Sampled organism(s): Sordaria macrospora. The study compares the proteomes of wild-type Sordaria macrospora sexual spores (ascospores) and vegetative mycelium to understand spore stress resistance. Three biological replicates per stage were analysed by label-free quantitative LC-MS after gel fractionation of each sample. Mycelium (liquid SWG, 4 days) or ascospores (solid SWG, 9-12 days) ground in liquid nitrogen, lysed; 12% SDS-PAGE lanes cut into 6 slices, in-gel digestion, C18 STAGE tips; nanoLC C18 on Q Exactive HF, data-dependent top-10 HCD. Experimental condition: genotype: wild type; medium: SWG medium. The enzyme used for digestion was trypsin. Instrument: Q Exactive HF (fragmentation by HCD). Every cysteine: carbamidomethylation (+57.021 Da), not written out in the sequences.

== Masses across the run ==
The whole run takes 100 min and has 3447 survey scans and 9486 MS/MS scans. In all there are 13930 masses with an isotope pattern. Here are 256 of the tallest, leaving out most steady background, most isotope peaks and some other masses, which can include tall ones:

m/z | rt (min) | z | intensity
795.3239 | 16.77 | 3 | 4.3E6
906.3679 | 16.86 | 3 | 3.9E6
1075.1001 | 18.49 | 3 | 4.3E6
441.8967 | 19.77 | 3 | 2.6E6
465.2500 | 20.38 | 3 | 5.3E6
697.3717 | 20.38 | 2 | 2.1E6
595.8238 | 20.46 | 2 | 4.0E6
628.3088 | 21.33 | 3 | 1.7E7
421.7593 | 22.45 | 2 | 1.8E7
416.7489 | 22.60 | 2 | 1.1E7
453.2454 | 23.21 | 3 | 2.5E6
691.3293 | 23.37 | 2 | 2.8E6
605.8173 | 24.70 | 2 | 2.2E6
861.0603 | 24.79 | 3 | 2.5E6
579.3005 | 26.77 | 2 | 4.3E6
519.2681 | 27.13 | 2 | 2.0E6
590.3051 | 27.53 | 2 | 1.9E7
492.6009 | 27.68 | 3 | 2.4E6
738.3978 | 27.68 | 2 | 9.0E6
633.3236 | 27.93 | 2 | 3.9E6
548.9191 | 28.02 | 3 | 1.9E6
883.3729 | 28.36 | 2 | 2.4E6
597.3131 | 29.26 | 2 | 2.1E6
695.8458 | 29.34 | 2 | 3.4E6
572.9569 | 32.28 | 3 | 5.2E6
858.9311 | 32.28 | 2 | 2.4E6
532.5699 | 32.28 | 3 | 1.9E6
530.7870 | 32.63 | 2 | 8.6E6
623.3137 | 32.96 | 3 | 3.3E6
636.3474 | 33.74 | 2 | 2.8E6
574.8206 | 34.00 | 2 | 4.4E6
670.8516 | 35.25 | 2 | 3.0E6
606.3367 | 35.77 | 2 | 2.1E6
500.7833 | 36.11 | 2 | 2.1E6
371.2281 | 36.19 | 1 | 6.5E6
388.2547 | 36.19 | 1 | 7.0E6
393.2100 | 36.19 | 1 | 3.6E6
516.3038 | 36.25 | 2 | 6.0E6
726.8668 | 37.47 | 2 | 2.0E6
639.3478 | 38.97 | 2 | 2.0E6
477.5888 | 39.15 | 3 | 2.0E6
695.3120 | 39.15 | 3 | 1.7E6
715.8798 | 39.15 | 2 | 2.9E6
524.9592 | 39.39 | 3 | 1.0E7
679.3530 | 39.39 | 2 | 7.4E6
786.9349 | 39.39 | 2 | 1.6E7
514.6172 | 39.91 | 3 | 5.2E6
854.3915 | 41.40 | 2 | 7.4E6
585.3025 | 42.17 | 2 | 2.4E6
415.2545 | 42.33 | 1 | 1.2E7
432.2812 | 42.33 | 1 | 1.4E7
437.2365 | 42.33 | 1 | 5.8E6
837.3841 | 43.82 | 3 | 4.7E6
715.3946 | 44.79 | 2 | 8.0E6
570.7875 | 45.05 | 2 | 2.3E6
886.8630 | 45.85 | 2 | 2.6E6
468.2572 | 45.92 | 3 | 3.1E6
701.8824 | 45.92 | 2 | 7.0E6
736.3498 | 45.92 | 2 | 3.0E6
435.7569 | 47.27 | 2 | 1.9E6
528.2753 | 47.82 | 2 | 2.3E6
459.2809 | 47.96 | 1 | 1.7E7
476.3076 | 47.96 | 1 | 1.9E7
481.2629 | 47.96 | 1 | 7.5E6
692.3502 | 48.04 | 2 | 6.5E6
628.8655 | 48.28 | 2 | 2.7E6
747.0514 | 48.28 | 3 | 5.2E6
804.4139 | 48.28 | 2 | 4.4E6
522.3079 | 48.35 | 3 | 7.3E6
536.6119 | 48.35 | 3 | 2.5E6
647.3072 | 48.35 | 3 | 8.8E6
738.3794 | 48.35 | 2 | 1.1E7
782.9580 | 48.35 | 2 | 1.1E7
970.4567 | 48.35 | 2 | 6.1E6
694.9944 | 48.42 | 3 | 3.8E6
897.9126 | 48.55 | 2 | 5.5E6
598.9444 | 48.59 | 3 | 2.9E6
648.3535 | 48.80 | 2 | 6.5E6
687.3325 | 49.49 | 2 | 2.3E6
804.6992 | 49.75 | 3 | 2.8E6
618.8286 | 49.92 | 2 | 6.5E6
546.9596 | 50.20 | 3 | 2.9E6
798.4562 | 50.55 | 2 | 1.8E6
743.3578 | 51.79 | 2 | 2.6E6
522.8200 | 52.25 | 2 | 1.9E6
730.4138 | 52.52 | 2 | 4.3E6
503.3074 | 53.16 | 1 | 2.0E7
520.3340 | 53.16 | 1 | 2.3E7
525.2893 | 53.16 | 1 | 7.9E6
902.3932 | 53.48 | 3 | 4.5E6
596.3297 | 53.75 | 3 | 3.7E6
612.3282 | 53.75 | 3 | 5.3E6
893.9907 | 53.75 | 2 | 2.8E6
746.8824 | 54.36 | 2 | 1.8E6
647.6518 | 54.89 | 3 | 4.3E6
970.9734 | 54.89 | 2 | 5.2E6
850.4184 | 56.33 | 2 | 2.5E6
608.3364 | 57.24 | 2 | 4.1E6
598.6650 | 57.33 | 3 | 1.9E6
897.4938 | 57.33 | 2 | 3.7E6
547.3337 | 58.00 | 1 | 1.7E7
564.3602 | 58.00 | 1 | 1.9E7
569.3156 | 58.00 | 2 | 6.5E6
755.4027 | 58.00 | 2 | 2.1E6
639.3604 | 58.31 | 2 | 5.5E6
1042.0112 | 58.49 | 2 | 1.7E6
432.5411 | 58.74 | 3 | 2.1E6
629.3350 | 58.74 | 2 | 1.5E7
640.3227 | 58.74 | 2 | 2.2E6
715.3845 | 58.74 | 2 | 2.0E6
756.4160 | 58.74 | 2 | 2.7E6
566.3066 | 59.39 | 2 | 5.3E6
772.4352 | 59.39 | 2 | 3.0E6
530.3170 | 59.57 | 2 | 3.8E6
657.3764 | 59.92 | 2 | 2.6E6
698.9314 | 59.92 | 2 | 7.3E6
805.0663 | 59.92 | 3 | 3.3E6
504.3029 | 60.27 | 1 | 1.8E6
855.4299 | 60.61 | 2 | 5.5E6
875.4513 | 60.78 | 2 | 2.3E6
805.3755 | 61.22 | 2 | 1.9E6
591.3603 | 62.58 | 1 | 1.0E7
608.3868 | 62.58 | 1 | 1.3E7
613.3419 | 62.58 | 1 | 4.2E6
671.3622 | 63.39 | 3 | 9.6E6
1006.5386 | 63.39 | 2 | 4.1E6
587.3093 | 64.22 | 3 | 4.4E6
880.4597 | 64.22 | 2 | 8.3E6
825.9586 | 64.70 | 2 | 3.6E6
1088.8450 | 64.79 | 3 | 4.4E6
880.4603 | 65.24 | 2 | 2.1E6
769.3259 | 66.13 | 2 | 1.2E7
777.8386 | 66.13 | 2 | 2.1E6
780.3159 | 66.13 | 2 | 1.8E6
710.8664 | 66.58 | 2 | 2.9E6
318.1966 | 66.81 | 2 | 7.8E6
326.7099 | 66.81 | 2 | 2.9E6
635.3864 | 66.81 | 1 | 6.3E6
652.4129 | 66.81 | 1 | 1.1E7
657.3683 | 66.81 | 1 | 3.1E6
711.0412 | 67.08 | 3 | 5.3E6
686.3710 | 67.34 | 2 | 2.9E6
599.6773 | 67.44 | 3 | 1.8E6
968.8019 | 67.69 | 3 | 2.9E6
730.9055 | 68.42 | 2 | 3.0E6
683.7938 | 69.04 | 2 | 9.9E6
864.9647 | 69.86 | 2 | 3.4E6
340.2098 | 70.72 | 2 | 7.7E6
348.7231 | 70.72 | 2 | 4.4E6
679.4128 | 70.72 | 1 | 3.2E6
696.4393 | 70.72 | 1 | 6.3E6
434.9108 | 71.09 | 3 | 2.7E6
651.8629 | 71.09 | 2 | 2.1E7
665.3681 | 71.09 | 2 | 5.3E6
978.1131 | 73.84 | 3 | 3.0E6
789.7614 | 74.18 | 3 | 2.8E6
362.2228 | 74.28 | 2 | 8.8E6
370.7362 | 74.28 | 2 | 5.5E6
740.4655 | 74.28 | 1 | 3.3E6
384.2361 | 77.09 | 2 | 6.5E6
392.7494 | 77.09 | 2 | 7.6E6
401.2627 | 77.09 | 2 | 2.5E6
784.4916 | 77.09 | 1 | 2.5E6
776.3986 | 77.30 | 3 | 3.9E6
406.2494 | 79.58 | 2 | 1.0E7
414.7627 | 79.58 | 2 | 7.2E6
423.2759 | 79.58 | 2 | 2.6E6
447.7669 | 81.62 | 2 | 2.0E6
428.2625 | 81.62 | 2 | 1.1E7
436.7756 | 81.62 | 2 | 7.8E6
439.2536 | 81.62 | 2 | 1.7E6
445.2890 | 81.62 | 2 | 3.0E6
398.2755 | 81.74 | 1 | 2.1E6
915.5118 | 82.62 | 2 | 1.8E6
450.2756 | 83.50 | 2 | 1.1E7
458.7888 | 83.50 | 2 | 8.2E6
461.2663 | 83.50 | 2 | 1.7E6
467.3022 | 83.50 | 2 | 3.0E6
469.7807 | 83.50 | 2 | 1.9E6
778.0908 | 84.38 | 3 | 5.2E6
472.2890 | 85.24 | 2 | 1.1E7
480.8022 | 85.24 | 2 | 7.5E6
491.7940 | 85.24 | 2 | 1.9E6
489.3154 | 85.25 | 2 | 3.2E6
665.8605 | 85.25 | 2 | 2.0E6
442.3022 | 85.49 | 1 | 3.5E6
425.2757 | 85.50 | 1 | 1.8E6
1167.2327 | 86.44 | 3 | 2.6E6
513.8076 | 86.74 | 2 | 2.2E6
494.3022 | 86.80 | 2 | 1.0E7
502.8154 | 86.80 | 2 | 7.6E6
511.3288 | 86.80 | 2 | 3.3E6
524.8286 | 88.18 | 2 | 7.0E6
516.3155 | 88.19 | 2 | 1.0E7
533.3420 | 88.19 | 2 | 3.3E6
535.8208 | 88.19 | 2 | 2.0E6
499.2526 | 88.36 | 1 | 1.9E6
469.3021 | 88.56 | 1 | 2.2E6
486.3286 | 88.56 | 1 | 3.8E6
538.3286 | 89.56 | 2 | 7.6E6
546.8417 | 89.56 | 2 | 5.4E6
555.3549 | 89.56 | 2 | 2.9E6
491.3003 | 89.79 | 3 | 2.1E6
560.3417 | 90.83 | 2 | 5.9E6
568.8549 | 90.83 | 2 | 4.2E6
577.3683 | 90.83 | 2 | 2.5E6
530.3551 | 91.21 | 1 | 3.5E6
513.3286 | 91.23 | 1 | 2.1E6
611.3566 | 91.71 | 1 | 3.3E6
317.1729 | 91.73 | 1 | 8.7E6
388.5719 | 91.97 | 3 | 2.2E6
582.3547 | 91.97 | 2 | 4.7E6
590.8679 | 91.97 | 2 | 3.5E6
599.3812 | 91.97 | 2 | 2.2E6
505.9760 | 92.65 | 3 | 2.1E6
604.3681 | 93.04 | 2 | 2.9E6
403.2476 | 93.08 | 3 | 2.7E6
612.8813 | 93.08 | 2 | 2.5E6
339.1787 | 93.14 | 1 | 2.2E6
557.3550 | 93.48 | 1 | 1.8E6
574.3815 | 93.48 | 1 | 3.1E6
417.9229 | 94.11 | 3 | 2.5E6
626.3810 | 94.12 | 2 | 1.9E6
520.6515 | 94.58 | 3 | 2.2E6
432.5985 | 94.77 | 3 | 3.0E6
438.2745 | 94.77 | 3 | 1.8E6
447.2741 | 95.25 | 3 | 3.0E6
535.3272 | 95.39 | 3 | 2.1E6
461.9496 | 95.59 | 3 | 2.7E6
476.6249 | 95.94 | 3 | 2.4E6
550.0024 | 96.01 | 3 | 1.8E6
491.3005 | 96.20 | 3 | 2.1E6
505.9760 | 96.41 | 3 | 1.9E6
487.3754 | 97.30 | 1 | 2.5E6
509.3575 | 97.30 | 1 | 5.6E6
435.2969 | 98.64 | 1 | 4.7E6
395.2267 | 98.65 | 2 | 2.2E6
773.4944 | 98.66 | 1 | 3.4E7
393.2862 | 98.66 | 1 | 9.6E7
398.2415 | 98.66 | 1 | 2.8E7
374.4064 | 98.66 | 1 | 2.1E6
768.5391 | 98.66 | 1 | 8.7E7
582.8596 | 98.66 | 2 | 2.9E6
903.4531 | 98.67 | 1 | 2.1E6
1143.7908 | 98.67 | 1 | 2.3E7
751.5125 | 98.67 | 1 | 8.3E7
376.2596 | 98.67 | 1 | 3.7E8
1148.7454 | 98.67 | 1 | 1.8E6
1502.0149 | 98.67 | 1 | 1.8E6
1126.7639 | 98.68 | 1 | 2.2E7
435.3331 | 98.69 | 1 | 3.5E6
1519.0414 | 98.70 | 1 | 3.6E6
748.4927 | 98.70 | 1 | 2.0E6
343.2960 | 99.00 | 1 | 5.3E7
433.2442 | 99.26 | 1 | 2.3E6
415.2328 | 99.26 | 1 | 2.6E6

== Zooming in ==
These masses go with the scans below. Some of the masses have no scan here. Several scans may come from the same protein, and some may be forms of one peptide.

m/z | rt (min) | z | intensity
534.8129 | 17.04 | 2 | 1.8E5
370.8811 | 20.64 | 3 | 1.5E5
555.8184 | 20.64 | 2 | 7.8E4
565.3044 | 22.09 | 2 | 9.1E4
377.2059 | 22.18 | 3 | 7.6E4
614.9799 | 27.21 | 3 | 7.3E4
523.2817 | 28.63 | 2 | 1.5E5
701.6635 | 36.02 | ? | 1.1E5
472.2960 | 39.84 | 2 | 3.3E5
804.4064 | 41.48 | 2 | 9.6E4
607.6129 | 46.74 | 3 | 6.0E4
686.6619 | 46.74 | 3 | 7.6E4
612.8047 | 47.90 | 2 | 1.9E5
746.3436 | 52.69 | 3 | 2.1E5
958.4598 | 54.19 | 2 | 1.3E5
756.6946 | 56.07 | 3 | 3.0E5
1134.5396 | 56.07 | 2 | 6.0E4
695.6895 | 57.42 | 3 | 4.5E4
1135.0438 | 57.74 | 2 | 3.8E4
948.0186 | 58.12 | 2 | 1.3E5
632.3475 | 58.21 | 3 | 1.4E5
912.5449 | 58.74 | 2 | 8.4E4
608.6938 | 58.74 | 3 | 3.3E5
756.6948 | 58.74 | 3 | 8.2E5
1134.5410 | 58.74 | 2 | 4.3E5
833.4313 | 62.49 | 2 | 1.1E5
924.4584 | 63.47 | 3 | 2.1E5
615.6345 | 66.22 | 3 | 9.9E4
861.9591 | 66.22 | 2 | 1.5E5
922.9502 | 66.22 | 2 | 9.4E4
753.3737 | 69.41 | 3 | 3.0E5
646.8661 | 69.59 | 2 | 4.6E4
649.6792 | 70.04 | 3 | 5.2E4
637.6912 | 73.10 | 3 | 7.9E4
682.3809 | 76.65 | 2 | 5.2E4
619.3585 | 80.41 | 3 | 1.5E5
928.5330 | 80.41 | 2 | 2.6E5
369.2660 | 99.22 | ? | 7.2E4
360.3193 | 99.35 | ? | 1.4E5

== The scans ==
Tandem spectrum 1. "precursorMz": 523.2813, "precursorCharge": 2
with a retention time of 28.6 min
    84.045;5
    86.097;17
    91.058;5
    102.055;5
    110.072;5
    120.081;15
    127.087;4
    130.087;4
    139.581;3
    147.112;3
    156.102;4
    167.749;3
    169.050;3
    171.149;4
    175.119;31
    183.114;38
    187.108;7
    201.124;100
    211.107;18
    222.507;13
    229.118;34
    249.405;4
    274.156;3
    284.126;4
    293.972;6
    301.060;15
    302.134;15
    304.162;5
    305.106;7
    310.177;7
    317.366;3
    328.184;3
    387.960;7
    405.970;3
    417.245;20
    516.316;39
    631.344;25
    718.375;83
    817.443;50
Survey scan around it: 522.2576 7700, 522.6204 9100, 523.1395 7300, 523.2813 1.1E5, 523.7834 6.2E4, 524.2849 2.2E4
Interpreted peaks: 175.12 [y1], 304.16 [y2], 417.25 [y3], 516.32 [y4], 631.34 [y5], 718.38 [y6], 817.44 [y7], 229.12 [b2], 328.18 [b3], 211.11 [b2-H2O], 310.18 [b3-H2O], 102.06 [a1], 201.12 [a2], 187.11 [int(VS)], 284.13 [int(VSD-H2O)], 302.13 [int(VSD)], 84.05 [immonium E-H2O], 86.10 [immonium L/I]
First choice: EVVSDVLER
Est. probability: 99%
Source protein: 3-hydroxyisobutyryl-CoA hydrolase (SMACR_02624, A0A8S9A3M2)

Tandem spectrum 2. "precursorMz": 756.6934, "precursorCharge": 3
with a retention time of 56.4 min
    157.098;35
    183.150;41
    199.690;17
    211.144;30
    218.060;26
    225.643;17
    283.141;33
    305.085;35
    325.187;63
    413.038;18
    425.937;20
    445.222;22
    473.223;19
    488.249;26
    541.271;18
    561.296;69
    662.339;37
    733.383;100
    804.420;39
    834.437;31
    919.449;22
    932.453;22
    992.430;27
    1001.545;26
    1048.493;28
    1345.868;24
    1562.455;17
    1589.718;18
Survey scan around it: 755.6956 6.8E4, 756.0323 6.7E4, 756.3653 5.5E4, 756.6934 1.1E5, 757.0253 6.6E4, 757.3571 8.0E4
Interpreted peaks: 561.30 [y5], 662.34 [y6], 733.38 [y7], 804.42 [y8], 919.45 [y9], 1048.49 [y10], 157.10 [b2], 473.22 [b5], 1589.72 [b15-NH3], 445.22 [a5], 183.15 [int(PI-CO)], 211.14 [int(PI)], 218.06 [int(GC)], 325.19 [int(PIN)], 488.25 [int(PINY)]
First choice: GVGCVPINYLM[Oxidation]EDAATAEVSR
Est. probability: 90%
Source protein: Malate synthase (SMACR_05223, A0A8S8ZTF3)

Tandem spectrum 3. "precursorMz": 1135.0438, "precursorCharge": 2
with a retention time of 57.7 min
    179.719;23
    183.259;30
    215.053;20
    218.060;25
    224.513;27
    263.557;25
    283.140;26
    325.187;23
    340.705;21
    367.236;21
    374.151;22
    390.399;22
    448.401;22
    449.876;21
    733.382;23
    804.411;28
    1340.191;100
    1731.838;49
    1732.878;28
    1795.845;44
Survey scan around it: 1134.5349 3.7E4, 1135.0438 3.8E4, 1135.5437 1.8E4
Interpreted peaks: 733.38 [y7], 804.41 [y8], 1795.85 [y16], 374.15 [b4]
First choice: GVGCVPINYLM[Oxidation]EDAATAEVSR as its M+1 isotope
Est. probability: 60%
Source protein: Malate synthase (SMACR_05223, A0A8S8ZTF3), if the peptide is right

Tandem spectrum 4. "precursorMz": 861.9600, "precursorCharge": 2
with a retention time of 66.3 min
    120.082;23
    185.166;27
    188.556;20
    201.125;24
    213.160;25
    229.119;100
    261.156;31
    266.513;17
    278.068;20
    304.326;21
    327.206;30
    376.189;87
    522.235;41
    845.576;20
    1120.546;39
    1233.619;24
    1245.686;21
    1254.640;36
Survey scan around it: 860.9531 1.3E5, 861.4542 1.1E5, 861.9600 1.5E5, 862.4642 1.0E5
Interpreted peaks: none made
First choice: unidentified

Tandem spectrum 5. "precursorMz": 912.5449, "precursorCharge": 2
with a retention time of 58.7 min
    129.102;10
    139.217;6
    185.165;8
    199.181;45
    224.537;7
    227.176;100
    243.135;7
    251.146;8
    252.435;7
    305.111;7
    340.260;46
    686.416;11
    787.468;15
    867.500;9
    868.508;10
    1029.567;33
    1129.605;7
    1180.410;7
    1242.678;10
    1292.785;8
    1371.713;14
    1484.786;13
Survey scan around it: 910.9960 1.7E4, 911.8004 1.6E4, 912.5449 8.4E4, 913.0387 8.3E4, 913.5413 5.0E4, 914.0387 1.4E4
Interpreted peaks: 686.42 [y6], 787.47 [y7], 1029.57 [y9], 1242.68 [y11], 1371.71 [y12], 1484.79 [y13], 227.18 [b2], 340.26 [b3], 129.10 [y1-H2O], 199.18 [a2], 243.14 [int(LE)]
First choice: ILLLENVNQTGQQILK
Est. probability: 90%
Source protein: 2-oxoglutarate reductase (SMACR_04507, A0A8S8ZX46)

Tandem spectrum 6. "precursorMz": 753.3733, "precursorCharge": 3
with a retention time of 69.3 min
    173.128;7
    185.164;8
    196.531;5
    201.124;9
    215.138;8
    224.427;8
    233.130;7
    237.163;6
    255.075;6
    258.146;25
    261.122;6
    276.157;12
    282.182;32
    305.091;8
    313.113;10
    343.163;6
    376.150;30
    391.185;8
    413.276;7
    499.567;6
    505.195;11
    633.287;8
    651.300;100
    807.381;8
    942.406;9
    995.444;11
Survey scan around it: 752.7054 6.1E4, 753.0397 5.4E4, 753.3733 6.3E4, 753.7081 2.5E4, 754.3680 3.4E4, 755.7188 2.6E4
Interpreted peaks: 276.16 [y2], 391.19 [y3], 651.30 [y5], 807.38 [y7], 201.12 [b2], 413.28 [b4], 258.15 [y2-H2O], 633.29 [y5-H2O], 282.18 [b3-H2O], 173.13 [a2], 215.14 [int(TI)], 233.13 [int(PY-CO)], 261.12 [int(PY)], 343.16 [int(IND)], 376.15 [int(PYD)], 505.20 [int(PYDE)]
First choice: LSVINDTIEEFSTGVPYDEK as its M+2 isotope
Est. probability: 85%
Source protein: 3-hydroxyisobutyryl-CoA hydrolase (SMACR_02624, A0A8S9A3M2)

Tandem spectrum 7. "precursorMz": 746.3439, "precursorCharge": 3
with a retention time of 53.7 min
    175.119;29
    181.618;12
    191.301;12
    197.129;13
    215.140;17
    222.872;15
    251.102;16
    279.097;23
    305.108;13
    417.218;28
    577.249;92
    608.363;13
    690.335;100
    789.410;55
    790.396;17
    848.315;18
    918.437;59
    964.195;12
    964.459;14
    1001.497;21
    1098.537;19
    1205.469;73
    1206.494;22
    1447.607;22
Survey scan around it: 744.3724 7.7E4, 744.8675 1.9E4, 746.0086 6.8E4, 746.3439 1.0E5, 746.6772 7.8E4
Interpreted peaks: 577.25 [y5], 690.34 [y6], 789.41 [y7], 1447.61 [b12]
First choice: AWQRSDDYPQEAVLDEDAK as its M+1 isotope
Est. probability: 50%
Source protein: Importin N-terminal domain-containing protein (SMACR_05388, A0A8S8ZIZ8), if the peptide is right

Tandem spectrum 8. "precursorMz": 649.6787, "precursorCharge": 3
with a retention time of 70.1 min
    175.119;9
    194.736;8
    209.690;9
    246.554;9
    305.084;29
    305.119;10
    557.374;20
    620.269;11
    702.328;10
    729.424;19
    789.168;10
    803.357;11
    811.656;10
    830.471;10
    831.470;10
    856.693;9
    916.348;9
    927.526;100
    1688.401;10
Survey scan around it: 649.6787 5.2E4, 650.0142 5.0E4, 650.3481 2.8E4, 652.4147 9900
Interpreted peaks: 175.12 [y1], 557.37 [y5], 729.42 [y7], 830.47 [y8], 927.53 [y9], 620.27 [b6], 803.36 [b8-NH3], 831.47 [y8 iso1]
First choice: AQSFADLSSLPTGDVGLLR
Est. probability: 90%
Source protein: SET domain-containing protein (SMACR_06551, A0A8S8ZS57)

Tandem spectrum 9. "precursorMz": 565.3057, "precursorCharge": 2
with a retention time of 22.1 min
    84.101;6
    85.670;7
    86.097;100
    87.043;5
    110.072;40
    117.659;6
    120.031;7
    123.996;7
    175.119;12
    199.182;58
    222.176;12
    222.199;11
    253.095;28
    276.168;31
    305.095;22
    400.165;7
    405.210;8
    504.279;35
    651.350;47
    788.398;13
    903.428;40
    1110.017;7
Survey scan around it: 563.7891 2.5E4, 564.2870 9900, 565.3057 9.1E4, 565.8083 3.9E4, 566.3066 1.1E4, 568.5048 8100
Interpreted peaks: 175.12 [y1], 276.17 [y2], 405.21 [y3], 504.28 [y4], 651.35 [y5], 788.40 [y6], 903.43 [y7], 199.18 [a2], 253.10 [int(DH)], 400.17 [int(DHF)], 86.10 [immonium L/I], 110.07 [immonium H]
First choice: LIDHFVETR
Est. probability: 99%
Source protein: 3-hydroxyisobutyryl-CoA hydrolase (SMACR_02624, A0A8S9A3M2)

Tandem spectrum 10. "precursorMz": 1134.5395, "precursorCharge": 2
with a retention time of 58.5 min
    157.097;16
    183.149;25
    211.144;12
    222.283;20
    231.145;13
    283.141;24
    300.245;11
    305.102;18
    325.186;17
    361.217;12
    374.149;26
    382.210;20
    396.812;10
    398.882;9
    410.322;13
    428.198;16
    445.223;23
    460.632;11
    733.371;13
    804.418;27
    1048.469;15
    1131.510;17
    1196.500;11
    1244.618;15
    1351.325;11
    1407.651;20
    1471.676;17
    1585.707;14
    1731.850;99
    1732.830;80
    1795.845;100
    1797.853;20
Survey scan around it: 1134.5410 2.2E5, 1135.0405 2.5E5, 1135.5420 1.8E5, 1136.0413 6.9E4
Same neutral mass as scan 2, at another charge, but 2 min later. Shared peaks include scan 2's b2, y7 and y8.
Interpreted peaks: 361.22 [y3], 733.37 [y7], 804.42 [y8], 1471.68 [y13], 1585.71 [y14], 1795.85 [y16], 157.10 [b2], 374.15 [b4], 1731.85 [y16-CH4SO], 325.19 [int(PIN)]
First choice: GVGCVPINYLM[Oxidation]EDAATAEVSR
Est. probability: 90%
Source protein: Malate synthase (SMACR_05223, A0A8S8ZTF3)

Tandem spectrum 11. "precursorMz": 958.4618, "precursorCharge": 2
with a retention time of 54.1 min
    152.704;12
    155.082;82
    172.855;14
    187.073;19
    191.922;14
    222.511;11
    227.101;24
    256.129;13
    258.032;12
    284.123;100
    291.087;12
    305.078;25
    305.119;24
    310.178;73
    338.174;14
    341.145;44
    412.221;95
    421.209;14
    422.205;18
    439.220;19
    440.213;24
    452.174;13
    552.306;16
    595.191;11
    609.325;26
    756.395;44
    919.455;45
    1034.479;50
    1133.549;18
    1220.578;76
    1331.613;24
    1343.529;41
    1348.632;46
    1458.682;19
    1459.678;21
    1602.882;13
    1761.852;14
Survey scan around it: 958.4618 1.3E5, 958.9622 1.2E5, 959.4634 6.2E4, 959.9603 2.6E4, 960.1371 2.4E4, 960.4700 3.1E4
Interpreted peaks: 310.18 [y2], 439.22 [y3], 552.31 [y4], 609.33 [y5], 756.40 [y6], 919.46 [y7], 1034.48 [y8], 1133.55 [y9], 1220.58 [y10], 1348.63 [y11], 1761.85 [y15], 155.08 [b2], 284.12 [b3], 341.15 [b4], 440.21 [b5], 421.21 [y3-H2O], 1331.61 [y11-NH3], 1458.68 [y12-H2O], 422.21 [b5-H2O], 1459.68 [b14-H2O], 256.13 [a3], 412.22 [a5], 187.07 [int(EG)], 227.10 [int(PE)]
First choice: GPEGVQQSVDYFGLEYK
Est. probability: 99%
Source protein: 3-hydroxyisobutyryl-CoA hydrolase (SMACR_02624, A0A8S9A3M2)

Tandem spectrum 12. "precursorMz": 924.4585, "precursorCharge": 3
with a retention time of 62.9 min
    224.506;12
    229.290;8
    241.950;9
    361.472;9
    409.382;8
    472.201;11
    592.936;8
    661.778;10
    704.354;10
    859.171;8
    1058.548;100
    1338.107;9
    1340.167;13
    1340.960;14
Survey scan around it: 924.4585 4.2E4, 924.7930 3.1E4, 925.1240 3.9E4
Interpreted peaks: 704.35 [y6], 1058.55 [y10], 472.20 [b4]
First choice: EDVQIGQQDLLNM[Oxidation]NVPGSITEEGIR
Est. probability: 60%
Source protein: Malate synthase (SMACR_05223, A0A8S8ZTF3), if the peptide is right

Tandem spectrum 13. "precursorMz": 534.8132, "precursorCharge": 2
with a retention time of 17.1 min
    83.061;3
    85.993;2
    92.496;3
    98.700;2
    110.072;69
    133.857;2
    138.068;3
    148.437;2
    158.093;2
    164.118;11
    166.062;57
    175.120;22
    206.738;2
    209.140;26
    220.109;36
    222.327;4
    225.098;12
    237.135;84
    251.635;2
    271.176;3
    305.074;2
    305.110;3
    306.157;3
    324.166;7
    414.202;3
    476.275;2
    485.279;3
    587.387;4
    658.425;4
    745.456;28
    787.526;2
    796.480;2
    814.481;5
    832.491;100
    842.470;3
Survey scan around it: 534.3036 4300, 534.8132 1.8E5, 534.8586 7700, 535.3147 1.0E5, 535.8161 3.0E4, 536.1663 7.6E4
Interpreted peaks: 175.12 [y1], 587.39 [y5], 658.43 [y6], 745.46 [y7], 832.49 [y8], 485.28 [y9²⁺], 237.14 [b2], 324.17 [b3], 158.09 [y1-NH3], 271.18 [y2-NH3], 814.48 [y8-H2O], 476.28 [y9-H2O²⁺], 306.16 [b3-H2O], 209.14 [a2], 225.10 [int(HS)], 110.07 [immonium H]
First choice: VHSSASVILR
Est. probability: 99%
Source protein: T-complex protein 1 subunit alpha (SMACR_01159, A0A8S8ZE46)

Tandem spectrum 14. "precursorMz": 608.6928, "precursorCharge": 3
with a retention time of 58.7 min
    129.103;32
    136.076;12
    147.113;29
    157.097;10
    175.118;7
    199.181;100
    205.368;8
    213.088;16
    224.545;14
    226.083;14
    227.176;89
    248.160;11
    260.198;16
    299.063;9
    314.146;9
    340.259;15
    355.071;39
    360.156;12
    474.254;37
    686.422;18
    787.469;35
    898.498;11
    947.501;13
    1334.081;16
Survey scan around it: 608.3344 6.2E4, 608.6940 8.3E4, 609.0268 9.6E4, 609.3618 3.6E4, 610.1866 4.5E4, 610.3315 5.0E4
The same neutral mass as scan 5, at another charge and at about the same time. The peaks in common include that scan's b2, b3, y6 and y7.
Interpreted peaks: 147.11 [y1], 260.20 [y2], 686.42 [y6], 787.47 [y7], 227.18 [b2], 340.26 [b3], 129.10 [y1-H2O], 898.50 [y8-NH3], 199.18 [a2], 314.15 [int(GQQ)]
First choice: ILLLENVNQTGQQILK
Est. probability: 90%
Source protein: 2-oxoglutarate reductase (SMACR_04507, A0A8S8ZX46)

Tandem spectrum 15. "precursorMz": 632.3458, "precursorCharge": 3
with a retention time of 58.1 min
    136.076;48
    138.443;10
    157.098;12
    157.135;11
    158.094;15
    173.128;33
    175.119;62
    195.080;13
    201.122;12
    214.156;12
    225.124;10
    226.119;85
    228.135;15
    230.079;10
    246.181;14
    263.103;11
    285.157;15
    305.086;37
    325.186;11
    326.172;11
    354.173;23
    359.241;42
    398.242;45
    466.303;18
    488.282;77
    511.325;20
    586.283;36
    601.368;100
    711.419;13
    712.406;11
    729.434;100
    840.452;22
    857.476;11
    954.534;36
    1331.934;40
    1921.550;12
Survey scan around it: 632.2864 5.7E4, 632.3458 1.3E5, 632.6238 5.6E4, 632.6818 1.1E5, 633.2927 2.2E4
Interpreted peaks: 175.12 [y1], 359.24 [y3], 488.28 [y4], 601.37 [y5], 729.43 [y6], 857.48 [y7], 954.53 [y8], 398.24 [b4], 511.33 [b5], 158.09 [y1-NH3], 711.42 [y6-H2O], 712.41 [y6-NH3], 840.45 [y7-NH3], 157.10 [int(GV)], 173.13 [int(TV-CO)], 201.12 [int(TV)], 226.12 [int(PQ)], 228.14 [int(VQ)], 285.16 [int(GVQ)]
First choice: LGVQITVDDPQQLEAIR
Est. probability: 99%
Source protein: T-complex protein 1 subunit alpha (SMACR_01159, A0A8S8ZE46)

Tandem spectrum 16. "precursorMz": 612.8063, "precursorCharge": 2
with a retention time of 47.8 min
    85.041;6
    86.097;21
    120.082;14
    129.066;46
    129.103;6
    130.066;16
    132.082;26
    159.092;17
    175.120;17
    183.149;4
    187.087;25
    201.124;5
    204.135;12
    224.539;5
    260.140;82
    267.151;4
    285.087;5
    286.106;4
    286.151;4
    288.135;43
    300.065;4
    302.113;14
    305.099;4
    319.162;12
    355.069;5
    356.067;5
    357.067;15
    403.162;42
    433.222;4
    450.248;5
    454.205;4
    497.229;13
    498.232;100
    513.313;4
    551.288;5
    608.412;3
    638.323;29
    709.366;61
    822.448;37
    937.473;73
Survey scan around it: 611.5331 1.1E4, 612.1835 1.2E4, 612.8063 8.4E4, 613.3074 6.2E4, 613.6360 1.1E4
Interpreted peaks: 175.12 [y1], 450.25 [y3], 551.29 [y4], 638.32 [y5], 709.37 [y6], 822.45 [y7], 937.47 [y8], 288.14 [b2], 403.16 [b3], 286.15 [y2-NH3], 433.22 [y3-NH3], 498.23 [b4-H2O], 260.14 [a2], 302.11 [int(WD)], 86.10 [immonium L/I], 120.08 [immonium F], 159.09 [immonium W]
First choice: TWDIASTFQR
Est. probability: 99%
Source protein: 3-hydroxyisobutyryl-CoA hydrolase (SMACR_02624, A0A8S9A3M2)

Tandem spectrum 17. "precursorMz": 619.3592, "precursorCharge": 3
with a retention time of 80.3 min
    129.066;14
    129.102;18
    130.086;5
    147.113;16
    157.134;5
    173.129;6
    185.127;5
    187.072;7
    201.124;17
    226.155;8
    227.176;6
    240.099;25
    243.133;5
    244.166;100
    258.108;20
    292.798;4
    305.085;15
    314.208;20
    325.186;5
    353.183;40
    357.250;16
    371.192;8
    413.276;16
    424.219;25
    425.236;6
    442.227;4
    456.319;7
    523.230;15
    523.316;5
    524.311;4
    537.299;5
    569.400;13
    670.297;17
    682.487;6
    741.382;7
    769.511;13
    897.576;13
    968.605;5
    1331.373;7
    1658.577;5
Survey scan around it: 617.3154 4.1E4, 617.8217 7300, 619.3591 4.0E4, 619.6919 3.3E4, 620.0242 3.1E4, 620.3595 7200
Interpreted peaks: 147.11 [y1], 244.17 [y2], 357.25 [y3], 456.32 [y4], 569.40 [y5], 682.49 [y6], 769.51 [y7], 897.58 [y8], 968.61 [y9], 258.11 [b2], 371.19 [b3], 442.23 [b4], 741.38 [b7], 129.10 [y1-H2O], 130.09 [y1-NH3], 226.16 [y2-H2O], 240.10 [b2-H2O], 353.18 [b3-H2O], 424.22 [b4-H2O], 537.30 [b5-H2O], 157.13 [int(LA-CO)], 173.13 [int(SL-CO)], 185.13 [int(LA)], 187.07 [int(GE)], 201.12 [int(SL)], 227.18 [int(LL)], 314.21 [int(SLL)], 413.28 [int(SLLV)]
First choice: EQLAIGEFAQSLLVIPK
Est. probability: 99%
Source protein: T-complex protein 1 subunit alpha (SMACR_01159, A0A8S8ZE46)

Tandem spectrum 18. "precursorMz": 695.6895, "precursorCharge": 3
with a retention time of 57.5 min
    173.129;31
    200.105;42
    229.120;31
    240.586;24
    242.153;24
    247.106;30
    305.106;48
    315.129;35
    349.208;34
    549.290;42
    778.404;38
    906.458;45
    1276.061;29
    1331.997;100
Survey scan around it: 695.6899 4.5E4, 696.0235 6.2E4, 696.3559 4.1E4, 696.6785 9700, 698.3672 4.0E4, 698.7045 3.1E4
Interpreted peaks: 349.21 [y3], 549.29 [y5], 778.40 [y7], 906.46 [y8], 229.12 [b2], 315.13 [int(DAQ)]
First choice: IDAQLYTVFQQTQAETTK
Est. probability: 90%
Source protein: Pre-mRNA-processing factor 39 (SMACR_04574, A0A8S9A5R6)

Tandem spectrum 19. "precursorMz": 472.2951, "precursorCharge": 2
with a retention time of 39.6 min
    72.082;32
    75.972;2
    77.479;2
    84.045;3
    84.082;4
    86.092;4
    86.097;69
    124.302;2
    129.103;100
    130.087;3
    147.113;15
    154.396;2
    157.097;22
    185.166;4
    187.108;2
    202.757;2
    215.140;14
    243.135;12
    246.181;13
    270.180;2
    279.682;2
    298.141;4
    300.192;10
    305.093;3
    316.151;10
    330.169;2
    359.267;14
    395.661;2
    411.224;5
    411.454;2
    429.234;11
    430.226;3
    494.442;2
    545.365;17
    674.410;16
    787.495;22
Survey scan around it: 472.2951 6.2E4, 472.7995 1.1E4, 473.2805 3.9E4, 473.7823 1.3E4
Interpreted peaks: 147.11 [y1], 246.18 [y2], 359.27 [y3], 545.37 [y5], 674.41 [y6], 787.50 [y7], 157.10 [b2], 270.18 [b3], 130.09 [y1-NH3], 129.10 [a2], 187.11 [int(SV)], 215.14 [int(LE-CO)], 243.14 [int(LE)], 298.14 [int(ESV-H2O)], 300.19 [int(SVL)], 316.15 [int(ESV)], 330.17 [int(LES)], 429.23 [int(VLES)], 72.08 [immonium V], 84.05 [immonium E-H2O], 84.08 [immonium K-NH3], 86.10 [immonium L/I]
First choice: GVLESVLVK
Est. probability: 99%
Source protein: T-complex protein 1 subunit alpha (SMACR_01159, A0A8S8ZE46)

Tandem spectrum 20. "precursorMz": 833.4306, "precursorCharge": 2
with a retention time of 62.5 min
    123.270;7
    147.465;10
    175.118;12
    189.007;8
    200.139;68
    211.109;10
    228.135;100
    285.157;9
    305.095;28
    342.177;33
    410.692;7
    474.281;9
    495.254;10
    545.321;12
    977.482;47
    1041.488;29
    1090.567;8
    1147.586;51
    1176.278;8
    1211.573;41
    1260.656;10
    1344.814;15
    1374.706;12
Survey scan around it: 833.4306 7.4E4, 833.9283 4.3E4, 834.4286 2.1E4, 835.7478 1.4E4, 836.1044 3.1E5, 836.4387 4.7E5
Interpreted peaks: 175.12 [y1], 474.28 [y3], 545.32 [y4], 1041.49 [y8], 1211.57 [y10], 228.14 [b2], 342.18 [b3], 977.48 [y8-CH4SO], 1090.57 [y9-CH4SO], 1147.59 [y10-CH4SO], 1374.71 [y12-CH4SO], 211.11 [b2-NH3], 495.25 [b5-NH3], 200.14 [a2], 285.16 [int(NIG)]
First choice: NLNIGLGYM[Oxidation]EAWIR
Est. probability: 99%
Source protein: Malate synthase (SMACR_05223, A0A8S8ZTF3)

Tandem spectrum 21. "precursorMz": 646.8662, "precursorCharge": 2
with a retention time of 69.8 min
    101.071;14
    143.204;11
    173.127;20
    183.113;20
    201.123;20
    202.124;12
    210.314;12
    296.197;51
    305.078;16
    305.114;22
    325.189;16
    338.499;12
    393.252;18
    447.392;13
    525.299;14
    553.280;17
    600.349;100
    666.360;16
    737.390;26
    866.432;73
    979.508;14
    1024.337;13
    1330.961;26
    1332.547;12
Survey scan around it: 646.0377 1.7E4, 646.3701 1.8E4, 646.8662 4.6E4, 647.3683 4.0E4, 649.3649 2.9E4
Interpreted peaks: 553.28 [y5], 666.36 [y6], 737.39 [y7], 866.43 [y8], 979.51 [y9], 201.12 [b2], 183.11 [b2-H2O], 296.20 [b3-H2O], 173.13 [a2]
First choice: VTLIEALSGFSR
Est. probability: 99%
Source protein: Uncharacterized protein (SMACR_01899, A0A8S8ZZM3)

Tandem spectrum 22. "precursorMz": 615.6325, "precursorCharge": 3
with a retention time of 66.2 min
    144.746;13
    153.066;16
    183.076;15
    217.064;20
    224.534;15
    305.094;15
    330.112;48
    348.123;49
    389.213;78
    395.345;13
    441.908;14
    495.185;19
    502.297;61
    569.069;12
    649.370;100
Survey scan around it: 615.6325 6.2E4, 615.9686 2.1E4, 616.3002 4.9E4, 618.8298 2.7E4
Interpreted peaks: 389.21 [y4], 502.30 [y5], 649.37 [y6], 348.12 [b3], 495.19 [b4], 183.08 [b2-H2O], 330.11 [b3-H2O]
First choice: [Acetyl]-ASM[Oxidation]FAQSGSGTLFLGGQK
Est. probability: 90%
Source protein: T-complex protein 1 subunit alpha (SMACR_01159, A0A8S8ZE46)

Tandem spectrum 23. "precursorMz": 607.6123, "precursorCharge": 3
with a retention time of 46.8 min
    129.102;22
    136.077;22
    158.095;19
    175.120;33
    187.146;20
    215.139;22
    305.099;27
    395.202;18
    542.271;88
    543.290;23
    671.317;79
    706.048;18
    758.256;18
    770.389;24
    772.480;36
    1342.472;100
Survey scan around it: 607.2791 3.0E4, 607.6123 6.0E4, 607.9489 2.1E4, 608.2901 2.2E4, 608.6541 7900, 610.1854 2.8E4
Interpreted peaks: 175.12 [y1], 395.20 [y3], 542.27 [y4], 671.32 [y5], 770.39 [y6], 158.10 [y1-NH3], 215.14 [a2], 136.08 [immonium Y]
First choice: LESSGGGEEGFVEFGYR as its M+1 isotope
Est. probability: 90%
Source protein: Interferon-related developmental regulator N-terminal domain-containing protein (SMACR_07832, A0A8S8ZRL4)

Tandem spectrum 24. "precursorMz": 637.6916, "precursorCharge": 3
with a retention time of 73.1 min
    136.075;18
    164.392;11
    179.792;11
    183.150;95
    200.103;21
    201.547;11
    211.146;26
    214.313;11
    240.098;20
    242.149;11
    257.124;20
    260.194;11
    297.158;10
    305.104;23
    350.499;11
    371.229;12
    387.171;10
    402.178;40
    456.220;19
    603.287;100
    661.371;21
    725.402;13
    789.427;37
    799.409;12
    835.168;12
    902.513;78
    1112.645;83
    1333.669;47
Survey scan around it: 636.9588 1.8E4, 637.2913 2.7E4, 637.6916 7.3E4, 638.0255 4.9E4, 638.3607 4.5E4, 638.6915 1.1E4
Interpreted peaks: 260.19 [y2], 661.37 [y5], 789.43 [y6], 902.51 [y7], 1112.65 [y9], 200.10 [b2], 456.22 [b4], 603.29 [b5], 799.41 [b7], 371.23 [y3-NH3], 183.15 [int(PI-CO)], 211.15 [int(PI)], 242.15 [int(LQ)], 257.12 [int(QQ)], 402.18 [int(LQC)], 725.40 [int(PILQCL)]
First choice: AQQQFPVPILQCLQIK
Est. probability: 99%
Source protein: Replication protein A subunit (SMACR_03113, A0A8S9A2D6)

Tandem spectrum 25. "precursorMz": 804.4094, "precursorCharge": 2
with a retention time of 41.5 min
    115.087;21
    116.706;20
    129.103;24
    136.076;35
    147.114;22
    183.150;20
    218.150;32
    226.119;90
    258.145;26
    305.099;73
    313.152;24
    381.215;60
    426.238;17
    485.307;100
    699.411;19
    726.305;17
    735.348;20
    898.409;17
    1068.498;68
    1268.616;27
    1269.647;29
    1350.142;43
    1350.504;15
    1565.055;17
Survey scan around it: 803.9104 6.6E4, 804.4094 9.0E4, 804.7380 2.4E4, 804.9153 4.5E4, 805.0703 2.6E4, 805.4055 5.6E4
Interpreted peaks: none made
First choice: none found

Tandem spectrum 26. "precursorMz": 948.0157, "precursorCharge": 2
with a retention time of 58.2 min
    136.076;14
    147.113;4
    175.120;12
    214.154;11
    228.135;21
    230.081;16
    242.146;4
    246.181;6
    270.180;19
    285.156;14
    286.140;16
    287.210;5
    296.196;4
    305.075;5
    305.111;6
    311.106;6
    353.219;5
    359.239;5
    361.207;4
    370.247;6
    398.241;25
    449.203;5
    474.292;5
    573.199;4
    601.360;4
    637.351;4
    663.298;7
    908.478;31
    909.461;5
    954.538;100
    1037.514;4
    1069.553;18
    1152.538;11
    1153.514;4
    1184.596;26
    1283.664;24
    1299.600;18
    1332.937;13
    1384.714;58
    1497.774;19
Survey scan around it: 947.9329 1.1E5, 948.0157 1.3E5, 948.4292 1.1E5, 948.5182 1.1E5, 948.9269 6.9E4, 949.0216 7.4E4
The same neutral mass as scan 15, in a different charge state and at about the same time. Recurring here: scan 15's b4, y1, y3, y5 and y8.
Interpreted peaks: 175.12 [y1], 359.24 [y3], 601.36 [y5], 954.54 [y8], 1069.55 [y9], 1184.60 [y10], 1283.66 [y11], 1384.71 [y12], 1497.77 [y13], 270.18 [b3], 398.24 [b4], 370.25 [a4], 228.14 [int(VQ)], 285.16 [int(GVQ)]
First choice: LGVQITVDDPQQLEAIR
Est. probability: 99%
Source protein: T-complex protein 1 subunit alpha (SMACR_01159, A0A8S8ZE46)
Likely interfering peptide: ADVYM[Oxidation]FDEPSSYLDVK (2+), giving 147.11 [y1], 246.18 [y2], 286.14 [b3], 361.21 [y3], 449.20 [b4], 474.29 [y4], 908.48 [y8], 1037.51 [y9], 1152.54 [y10]

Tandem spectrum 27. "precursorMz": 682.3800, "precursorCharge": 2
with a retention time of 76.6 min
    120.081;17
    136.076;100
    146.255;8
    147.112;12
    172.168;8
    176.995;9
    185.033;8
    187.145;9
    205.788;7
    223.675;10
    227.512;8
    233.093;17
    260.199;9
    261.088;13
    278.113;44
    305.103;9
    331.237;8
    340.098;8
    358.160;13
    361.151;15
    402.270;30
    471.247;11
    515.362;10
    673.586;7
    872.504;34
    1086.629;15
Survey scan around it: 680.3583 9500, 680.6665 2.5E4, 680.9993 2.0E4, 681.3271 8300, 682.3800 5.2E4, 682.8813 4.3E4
Interpreted peaks: 147.11 [y1], 260.20 [y2], 331.24 [y3], 402.27 [y4], 515.36 [y5], 872.50 [y8], 1086.63 [y10], 278.11 [b2], 261.09 [b2-NH3], 361.15 [b3-H2O], 358.16 [int(IDE)], 471.25 [int(IDEI)], 136.08 [immonium Y]
First choice: YNTIDEIIAALK
Est. probability: 99%
Source protein: 3-hydroxyisobutyryl-CoA hydrolase (SMACR_02624, A0A8S9A3M2)

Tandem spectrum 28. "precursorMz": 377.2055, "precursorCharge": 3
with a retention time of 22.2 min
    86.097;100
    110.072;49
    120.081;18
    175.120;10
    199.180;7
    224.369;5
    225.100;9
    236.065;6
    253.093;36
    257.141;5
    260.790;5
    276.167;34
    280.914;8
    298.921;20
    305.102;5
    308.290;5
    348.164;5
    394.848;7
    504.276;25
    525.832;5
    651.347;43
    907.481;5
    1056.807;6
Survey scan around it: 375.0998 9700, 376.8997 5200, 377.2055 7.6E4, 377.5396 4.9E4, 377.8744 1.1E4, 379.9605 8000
Same neutral mass as scan 9, at another charge and at about the same time. The peaks in common include scan 9's y1, y2, y4 and y5.
Interpreted peaks: 175.12 [y1], 276.17 [y2], 504.28 [y4], 651.35 [y5], 199.18 [a2], 225.10 [int(DH-CO)], 253.09 [int(DH)], 86.10 [immonium L/I], 110.07 [immonium H], 120.08 [immonium F]
First choice: LIDHFVETR
Est. probability: 98%
Source protein: 3-hydroxyisobutyryl-CoA hydrolase (SMACR_02624, A0A8S9A3M2)

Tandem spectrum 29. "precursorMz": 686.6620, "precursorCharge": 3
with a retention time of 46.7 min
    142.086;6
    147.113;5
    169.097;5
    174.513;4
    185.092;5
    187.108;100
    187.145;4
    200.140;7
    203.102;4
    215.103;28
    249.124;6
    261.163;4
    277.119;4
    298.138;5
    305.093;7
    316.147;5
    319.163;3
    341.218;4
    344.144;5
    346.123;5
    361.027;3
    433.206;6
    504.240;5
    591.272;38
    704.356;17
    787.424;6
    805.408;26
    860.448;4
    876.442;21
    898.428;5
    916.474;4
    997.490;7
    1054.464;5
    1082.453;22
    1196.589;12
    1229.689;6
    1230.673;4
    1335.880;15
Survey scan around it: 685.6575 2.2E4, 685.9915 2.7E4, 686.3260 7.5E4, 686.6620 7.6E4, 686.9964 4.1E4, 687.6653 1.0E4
Interpreted peaks: none made
First choice: no peptide assigned

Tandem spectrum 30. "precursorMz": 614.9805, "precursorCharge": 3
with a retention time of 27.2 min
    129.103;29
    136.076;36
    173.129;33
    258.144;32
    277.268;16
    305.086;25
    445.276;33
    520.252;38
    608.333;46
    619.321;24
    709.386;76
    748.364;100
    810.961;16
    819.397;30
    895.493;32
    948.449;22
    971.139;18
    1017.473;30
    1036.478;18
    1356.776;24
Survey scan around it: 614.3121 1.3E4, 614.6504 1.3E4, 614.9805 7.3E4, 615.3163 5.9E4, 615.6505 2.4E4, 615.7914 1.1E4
Interpreted peaks: 445.28 [y4], 608.33 [y5], 709.39 [y6], 895.49 [y8], 520.25 [b4], 619.32 [b5], 748.36 [b6], 819.40 [b7], 948.45 [b8], 129.10 [y1-H2O], 258.14 [y2-NH3], 1017.47 [b9-H2O], 136.08 [immonium Y]
First choice: YRAEVEAESVTYGIQK
Est. probability: 99%
Source protein: Pre-mRNA-processing factor 39 (SMACR_04574, A0A8S9A5R6)

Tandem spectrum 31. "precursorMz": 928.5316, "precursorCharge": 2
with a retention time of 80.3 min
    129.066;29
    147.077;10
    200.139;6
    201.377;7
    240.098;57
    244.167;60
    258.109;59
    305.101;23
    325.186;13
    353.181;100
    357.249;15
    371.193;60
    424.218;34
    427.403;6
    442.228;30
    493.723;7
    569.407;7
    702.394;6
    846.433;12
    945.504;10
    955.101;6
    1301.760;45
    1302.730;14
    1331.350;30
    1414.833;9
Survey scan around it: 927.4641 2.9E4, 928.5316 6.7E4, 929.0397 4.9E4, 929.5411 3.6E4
Same neutral mass as scan 17, in a different charge state and at about the same time. The peaks in common include scan 17's b2, b3, b4, y2, y3 and y5.
Interpreted peaks: 244.17 [y2], 357.25 [y3], 569.41 [y5], 1301.76 [y12], 1414.83 [y13], 258.11 [b2], 371.19 [b3], 442.23 [b4], 240.10 [b2-H2O], 353.18 [b3-H2O], 424.22 [b4-H2O]
First choice: EQLAIGEFAQSLLVIPK
Est. probability: 90%
Source protein: T-complex protein 1 subunit alpha (SMACR_01159, A0A8S8ZE46)

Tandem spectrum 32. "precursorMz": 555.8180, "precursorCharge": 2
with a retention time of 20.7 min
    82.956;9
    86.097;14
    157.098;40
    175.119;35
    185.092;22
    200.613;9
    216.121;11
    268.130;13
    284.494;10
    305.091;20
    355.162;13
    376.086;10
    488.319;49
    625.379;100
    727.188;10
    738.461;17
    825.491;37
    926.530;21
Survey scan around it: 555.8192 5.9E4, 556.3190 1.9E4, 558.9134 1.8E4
Interpreted peaks: 175.12 [y1], 488.32 [y4], 625.38 [y5], 738.46 [y6], 825.49 [y7], 185.09 [b2], 268.13 [b3-H2O], 355.16 [b4-H2O], 157.10 [a2], 86.10 [immonium L/I]
First choice: SPTSLHVTLR
Est. probability: 99%
Source protein: 3-hydroxyisobutyryl-CoA hydrolase (SMACR_02624, A0A8S9A3M2)

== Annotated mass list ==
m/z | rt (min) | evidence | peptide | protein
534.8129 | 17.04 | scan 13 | VHSSASVILR | T-complex protein 1 subunit alpha (A0A8S8ZE46)
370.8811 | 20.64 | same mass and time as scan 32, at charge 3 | SPTSLHVTLR | 3-hydroxyisobutyryl-CoA hydrolase (A0A8S9A3M2)
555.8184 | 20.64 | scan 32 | SPTSLHVTLR | 3-hydroxyisobutyryl-CoA hydrolase (A0A8S9A3M2)
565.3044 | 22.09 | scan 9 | LIDHFVETR | 3-hydroxyisobutyryl-CoA hydrolase (A0A8S9A3M2)
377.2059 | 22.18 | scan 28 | LIDHFVETR | 3-hydroxyisobutyryl-CoA hydrolase (A0A8S9A3M2)
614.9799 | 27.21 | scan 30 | YRAEVEAESVTYGIQK | Pre-mRNA-processing factor 39 (A0A8S9A5R6)
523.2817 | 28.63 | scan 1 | EVVSDVLER | 3-hydroxyisobutyryl-CoA hydrolase (A0A8S9A3M2)
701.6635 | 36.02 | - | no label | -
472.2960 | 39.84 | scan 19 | GVLESVLVK | T-complex protein 1 subunit alpha (A0A8S8ZE46)
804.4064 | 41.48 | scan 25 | no label | -
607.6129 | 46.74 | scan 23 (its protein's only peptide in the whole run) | LESSGGGEEGFVEFGYR as its M+1 isotope | Interferon-related developmental regulator N-terminal domain-containing protein (A0A8S8ZRL4) (rests on one peptide)
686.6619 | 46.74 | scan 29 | no label | -
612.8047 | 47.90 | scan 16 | TWDIASTFQR | 3-hydroxyisobutyryl-CoA hydrolase (A0A8S9A3M2)
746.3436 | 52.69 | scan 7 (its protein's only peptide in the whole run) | AWQRSDDYPQEAVLDEDAK as its M+1 isotope (uncertain) | Importin N-terminal domain-containing protein (A0A8S8ZIZ8), if the peptide is right (rests on one peptide)
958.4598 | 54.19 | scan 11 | GPEGVQQSVDYFGLEYK | 3-hydroxyisobutyryl-CoA hydrolase (A0A8S9A3M2)
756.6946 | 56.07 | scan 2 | GVGCVPINYLM[Oxidation]EDAATAEVSR | Malate synthase (A0A8S8ZTF3)
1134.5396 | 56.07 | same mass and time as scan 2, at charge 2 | GVGCVPINYLM[Oxidation]EDAATAEVSR | Malate synthase (A0A8S8ZTF3)
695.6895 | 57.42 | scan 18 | IDAQLYTVFQQTQAETTK | Pre-mRNA-processing factor 39 (A0A8S9A5R6)
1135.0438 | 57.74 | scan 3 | GVGCVPINYLM[Oxidation]EDAATAEVSR as its M+1 isotope (uncertain) | Malate synthase (A0A8S8ZTF3), if the peptide is right
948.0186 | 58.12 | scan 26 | LGVQITVDDPQQLEAIR | T-complex protein 1 subunit alpha (A0A8S8ZE46)
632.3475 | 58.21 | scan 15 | LGVQITVDDPQQLEAIR | T-complex protein 1 subunit alpha (A0A8S8ZE46)
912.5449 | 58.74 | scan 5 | ILLLENVNQTGQQILK | 2-oxoglutarate reductase (A0A8S8ZX46)
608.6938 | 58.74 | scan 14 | ILLLENVNQTGQQILK | 2-oxoglutarate reductase (A0A8S8ZX46)
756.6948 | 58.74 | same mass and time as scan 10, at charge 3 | GVGCVPINYLM[Oxidation]EDAATAEVSR | Malate synthase (A0A8S8ZTF3)
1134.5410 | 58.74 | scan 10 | GVGCVPINYLM[Oxidation]EDAATAEVSR | Malate synthase (A0A8S8ZTF3)
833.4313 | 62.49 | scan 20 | NLNIGLGYM[Oxidation]EAWIR | Malate synthase (A0A8S8ZTF3)
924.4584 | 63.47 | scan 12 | EDVQIGQQDLLNM[Oxidation]NVPGSITEEGIR (uncertain) | Malate synthase (A0A8S8ZTF3), if the peptide is right
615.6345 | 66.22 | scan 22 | [Acetyl]-ASM[Oxidation]FAQSGSGTLFLGGQK | T-complex protein 1 subunit alpha (A0A8S8ZE46)
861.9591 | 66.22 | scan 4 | no label | -
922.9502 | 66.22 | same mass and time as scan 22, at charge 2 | [Acetyl]-ASM[Oxidation]FAQSGSGTLFLGGQK | T-complex protein 1 subunit alpha (A0A8S8ZE46)
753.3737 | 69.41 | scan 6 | LSVINDTIEEFSTGVPYDEK as its M+2 isotope | 3-hydroxyisobutyryl-CoA hydrolase (A0A8S9A3M2)
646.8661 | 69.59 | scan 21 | VTLIEALSGFSR | Uncharacterized protein (A0A8S8ZZM3)
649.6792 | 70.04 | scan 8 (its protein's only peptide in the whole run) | AQSFADLSSLPTGDVGLLR | SET domain-containing protein (A0A8S8ZS57) (rests on one peptide)
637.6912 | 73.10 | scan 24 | AQQQFPVPILQCLQIK | Replication protein A subunit (A0A8S9A2D6)
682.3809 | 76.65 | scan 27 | YNTIDEIIAALK | 3-hydroxyisobutyryl-CoA hydrolase (A0A8S9A3M2)
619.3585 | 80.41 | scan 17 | EQLAIGEFAQSLLVIPK | T-complex protein 1 subunit alpha (A0A8S8ZE46)
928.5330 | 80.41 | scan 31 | EQLAIGEFAQSLLVIPK | T-complex protein 1 subunit alpha (A0A8S8ZE46)
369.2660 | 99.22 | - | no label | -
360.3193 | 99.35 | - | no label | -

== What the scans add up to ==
- Scans 1, 6, 9, 11, 16, 27, 28 and 32: 7 peptides of 3-hydroxyisobutyryl-CoA hydrolase (SMACR_02624, A0A8S9A3M2). These scans cover residues 138-154, 275-294, 311-322, 345-354, 361-370, 469-477 and 485-493 of its 509 residues.
- Scans 2, 10 and 20: 2 peptides of Malate synthase (SMACR_05223, A0A8S8ZTF3). These scans cover residues 423-457 of its 542 residues. Scans 3 and 12 may belong here too.
- Scans 13, 15, 17, 19, 22, 26 and 31: 5 peptides of T-complex protein 1 subunit alpha (SMACR_01159, A0A8S8ZE46). These scans cover residues 2-19, 204-212, 248-264, 369-378 and 434-450 of its 558 residues.
- Scans 18 and 30: 2 peptides of Pre-mRNA-processing factor 39 (SMACR_04574, A0A8S9A5R6). These scans cover residues 209-224 and 237-254 of its 589 residues.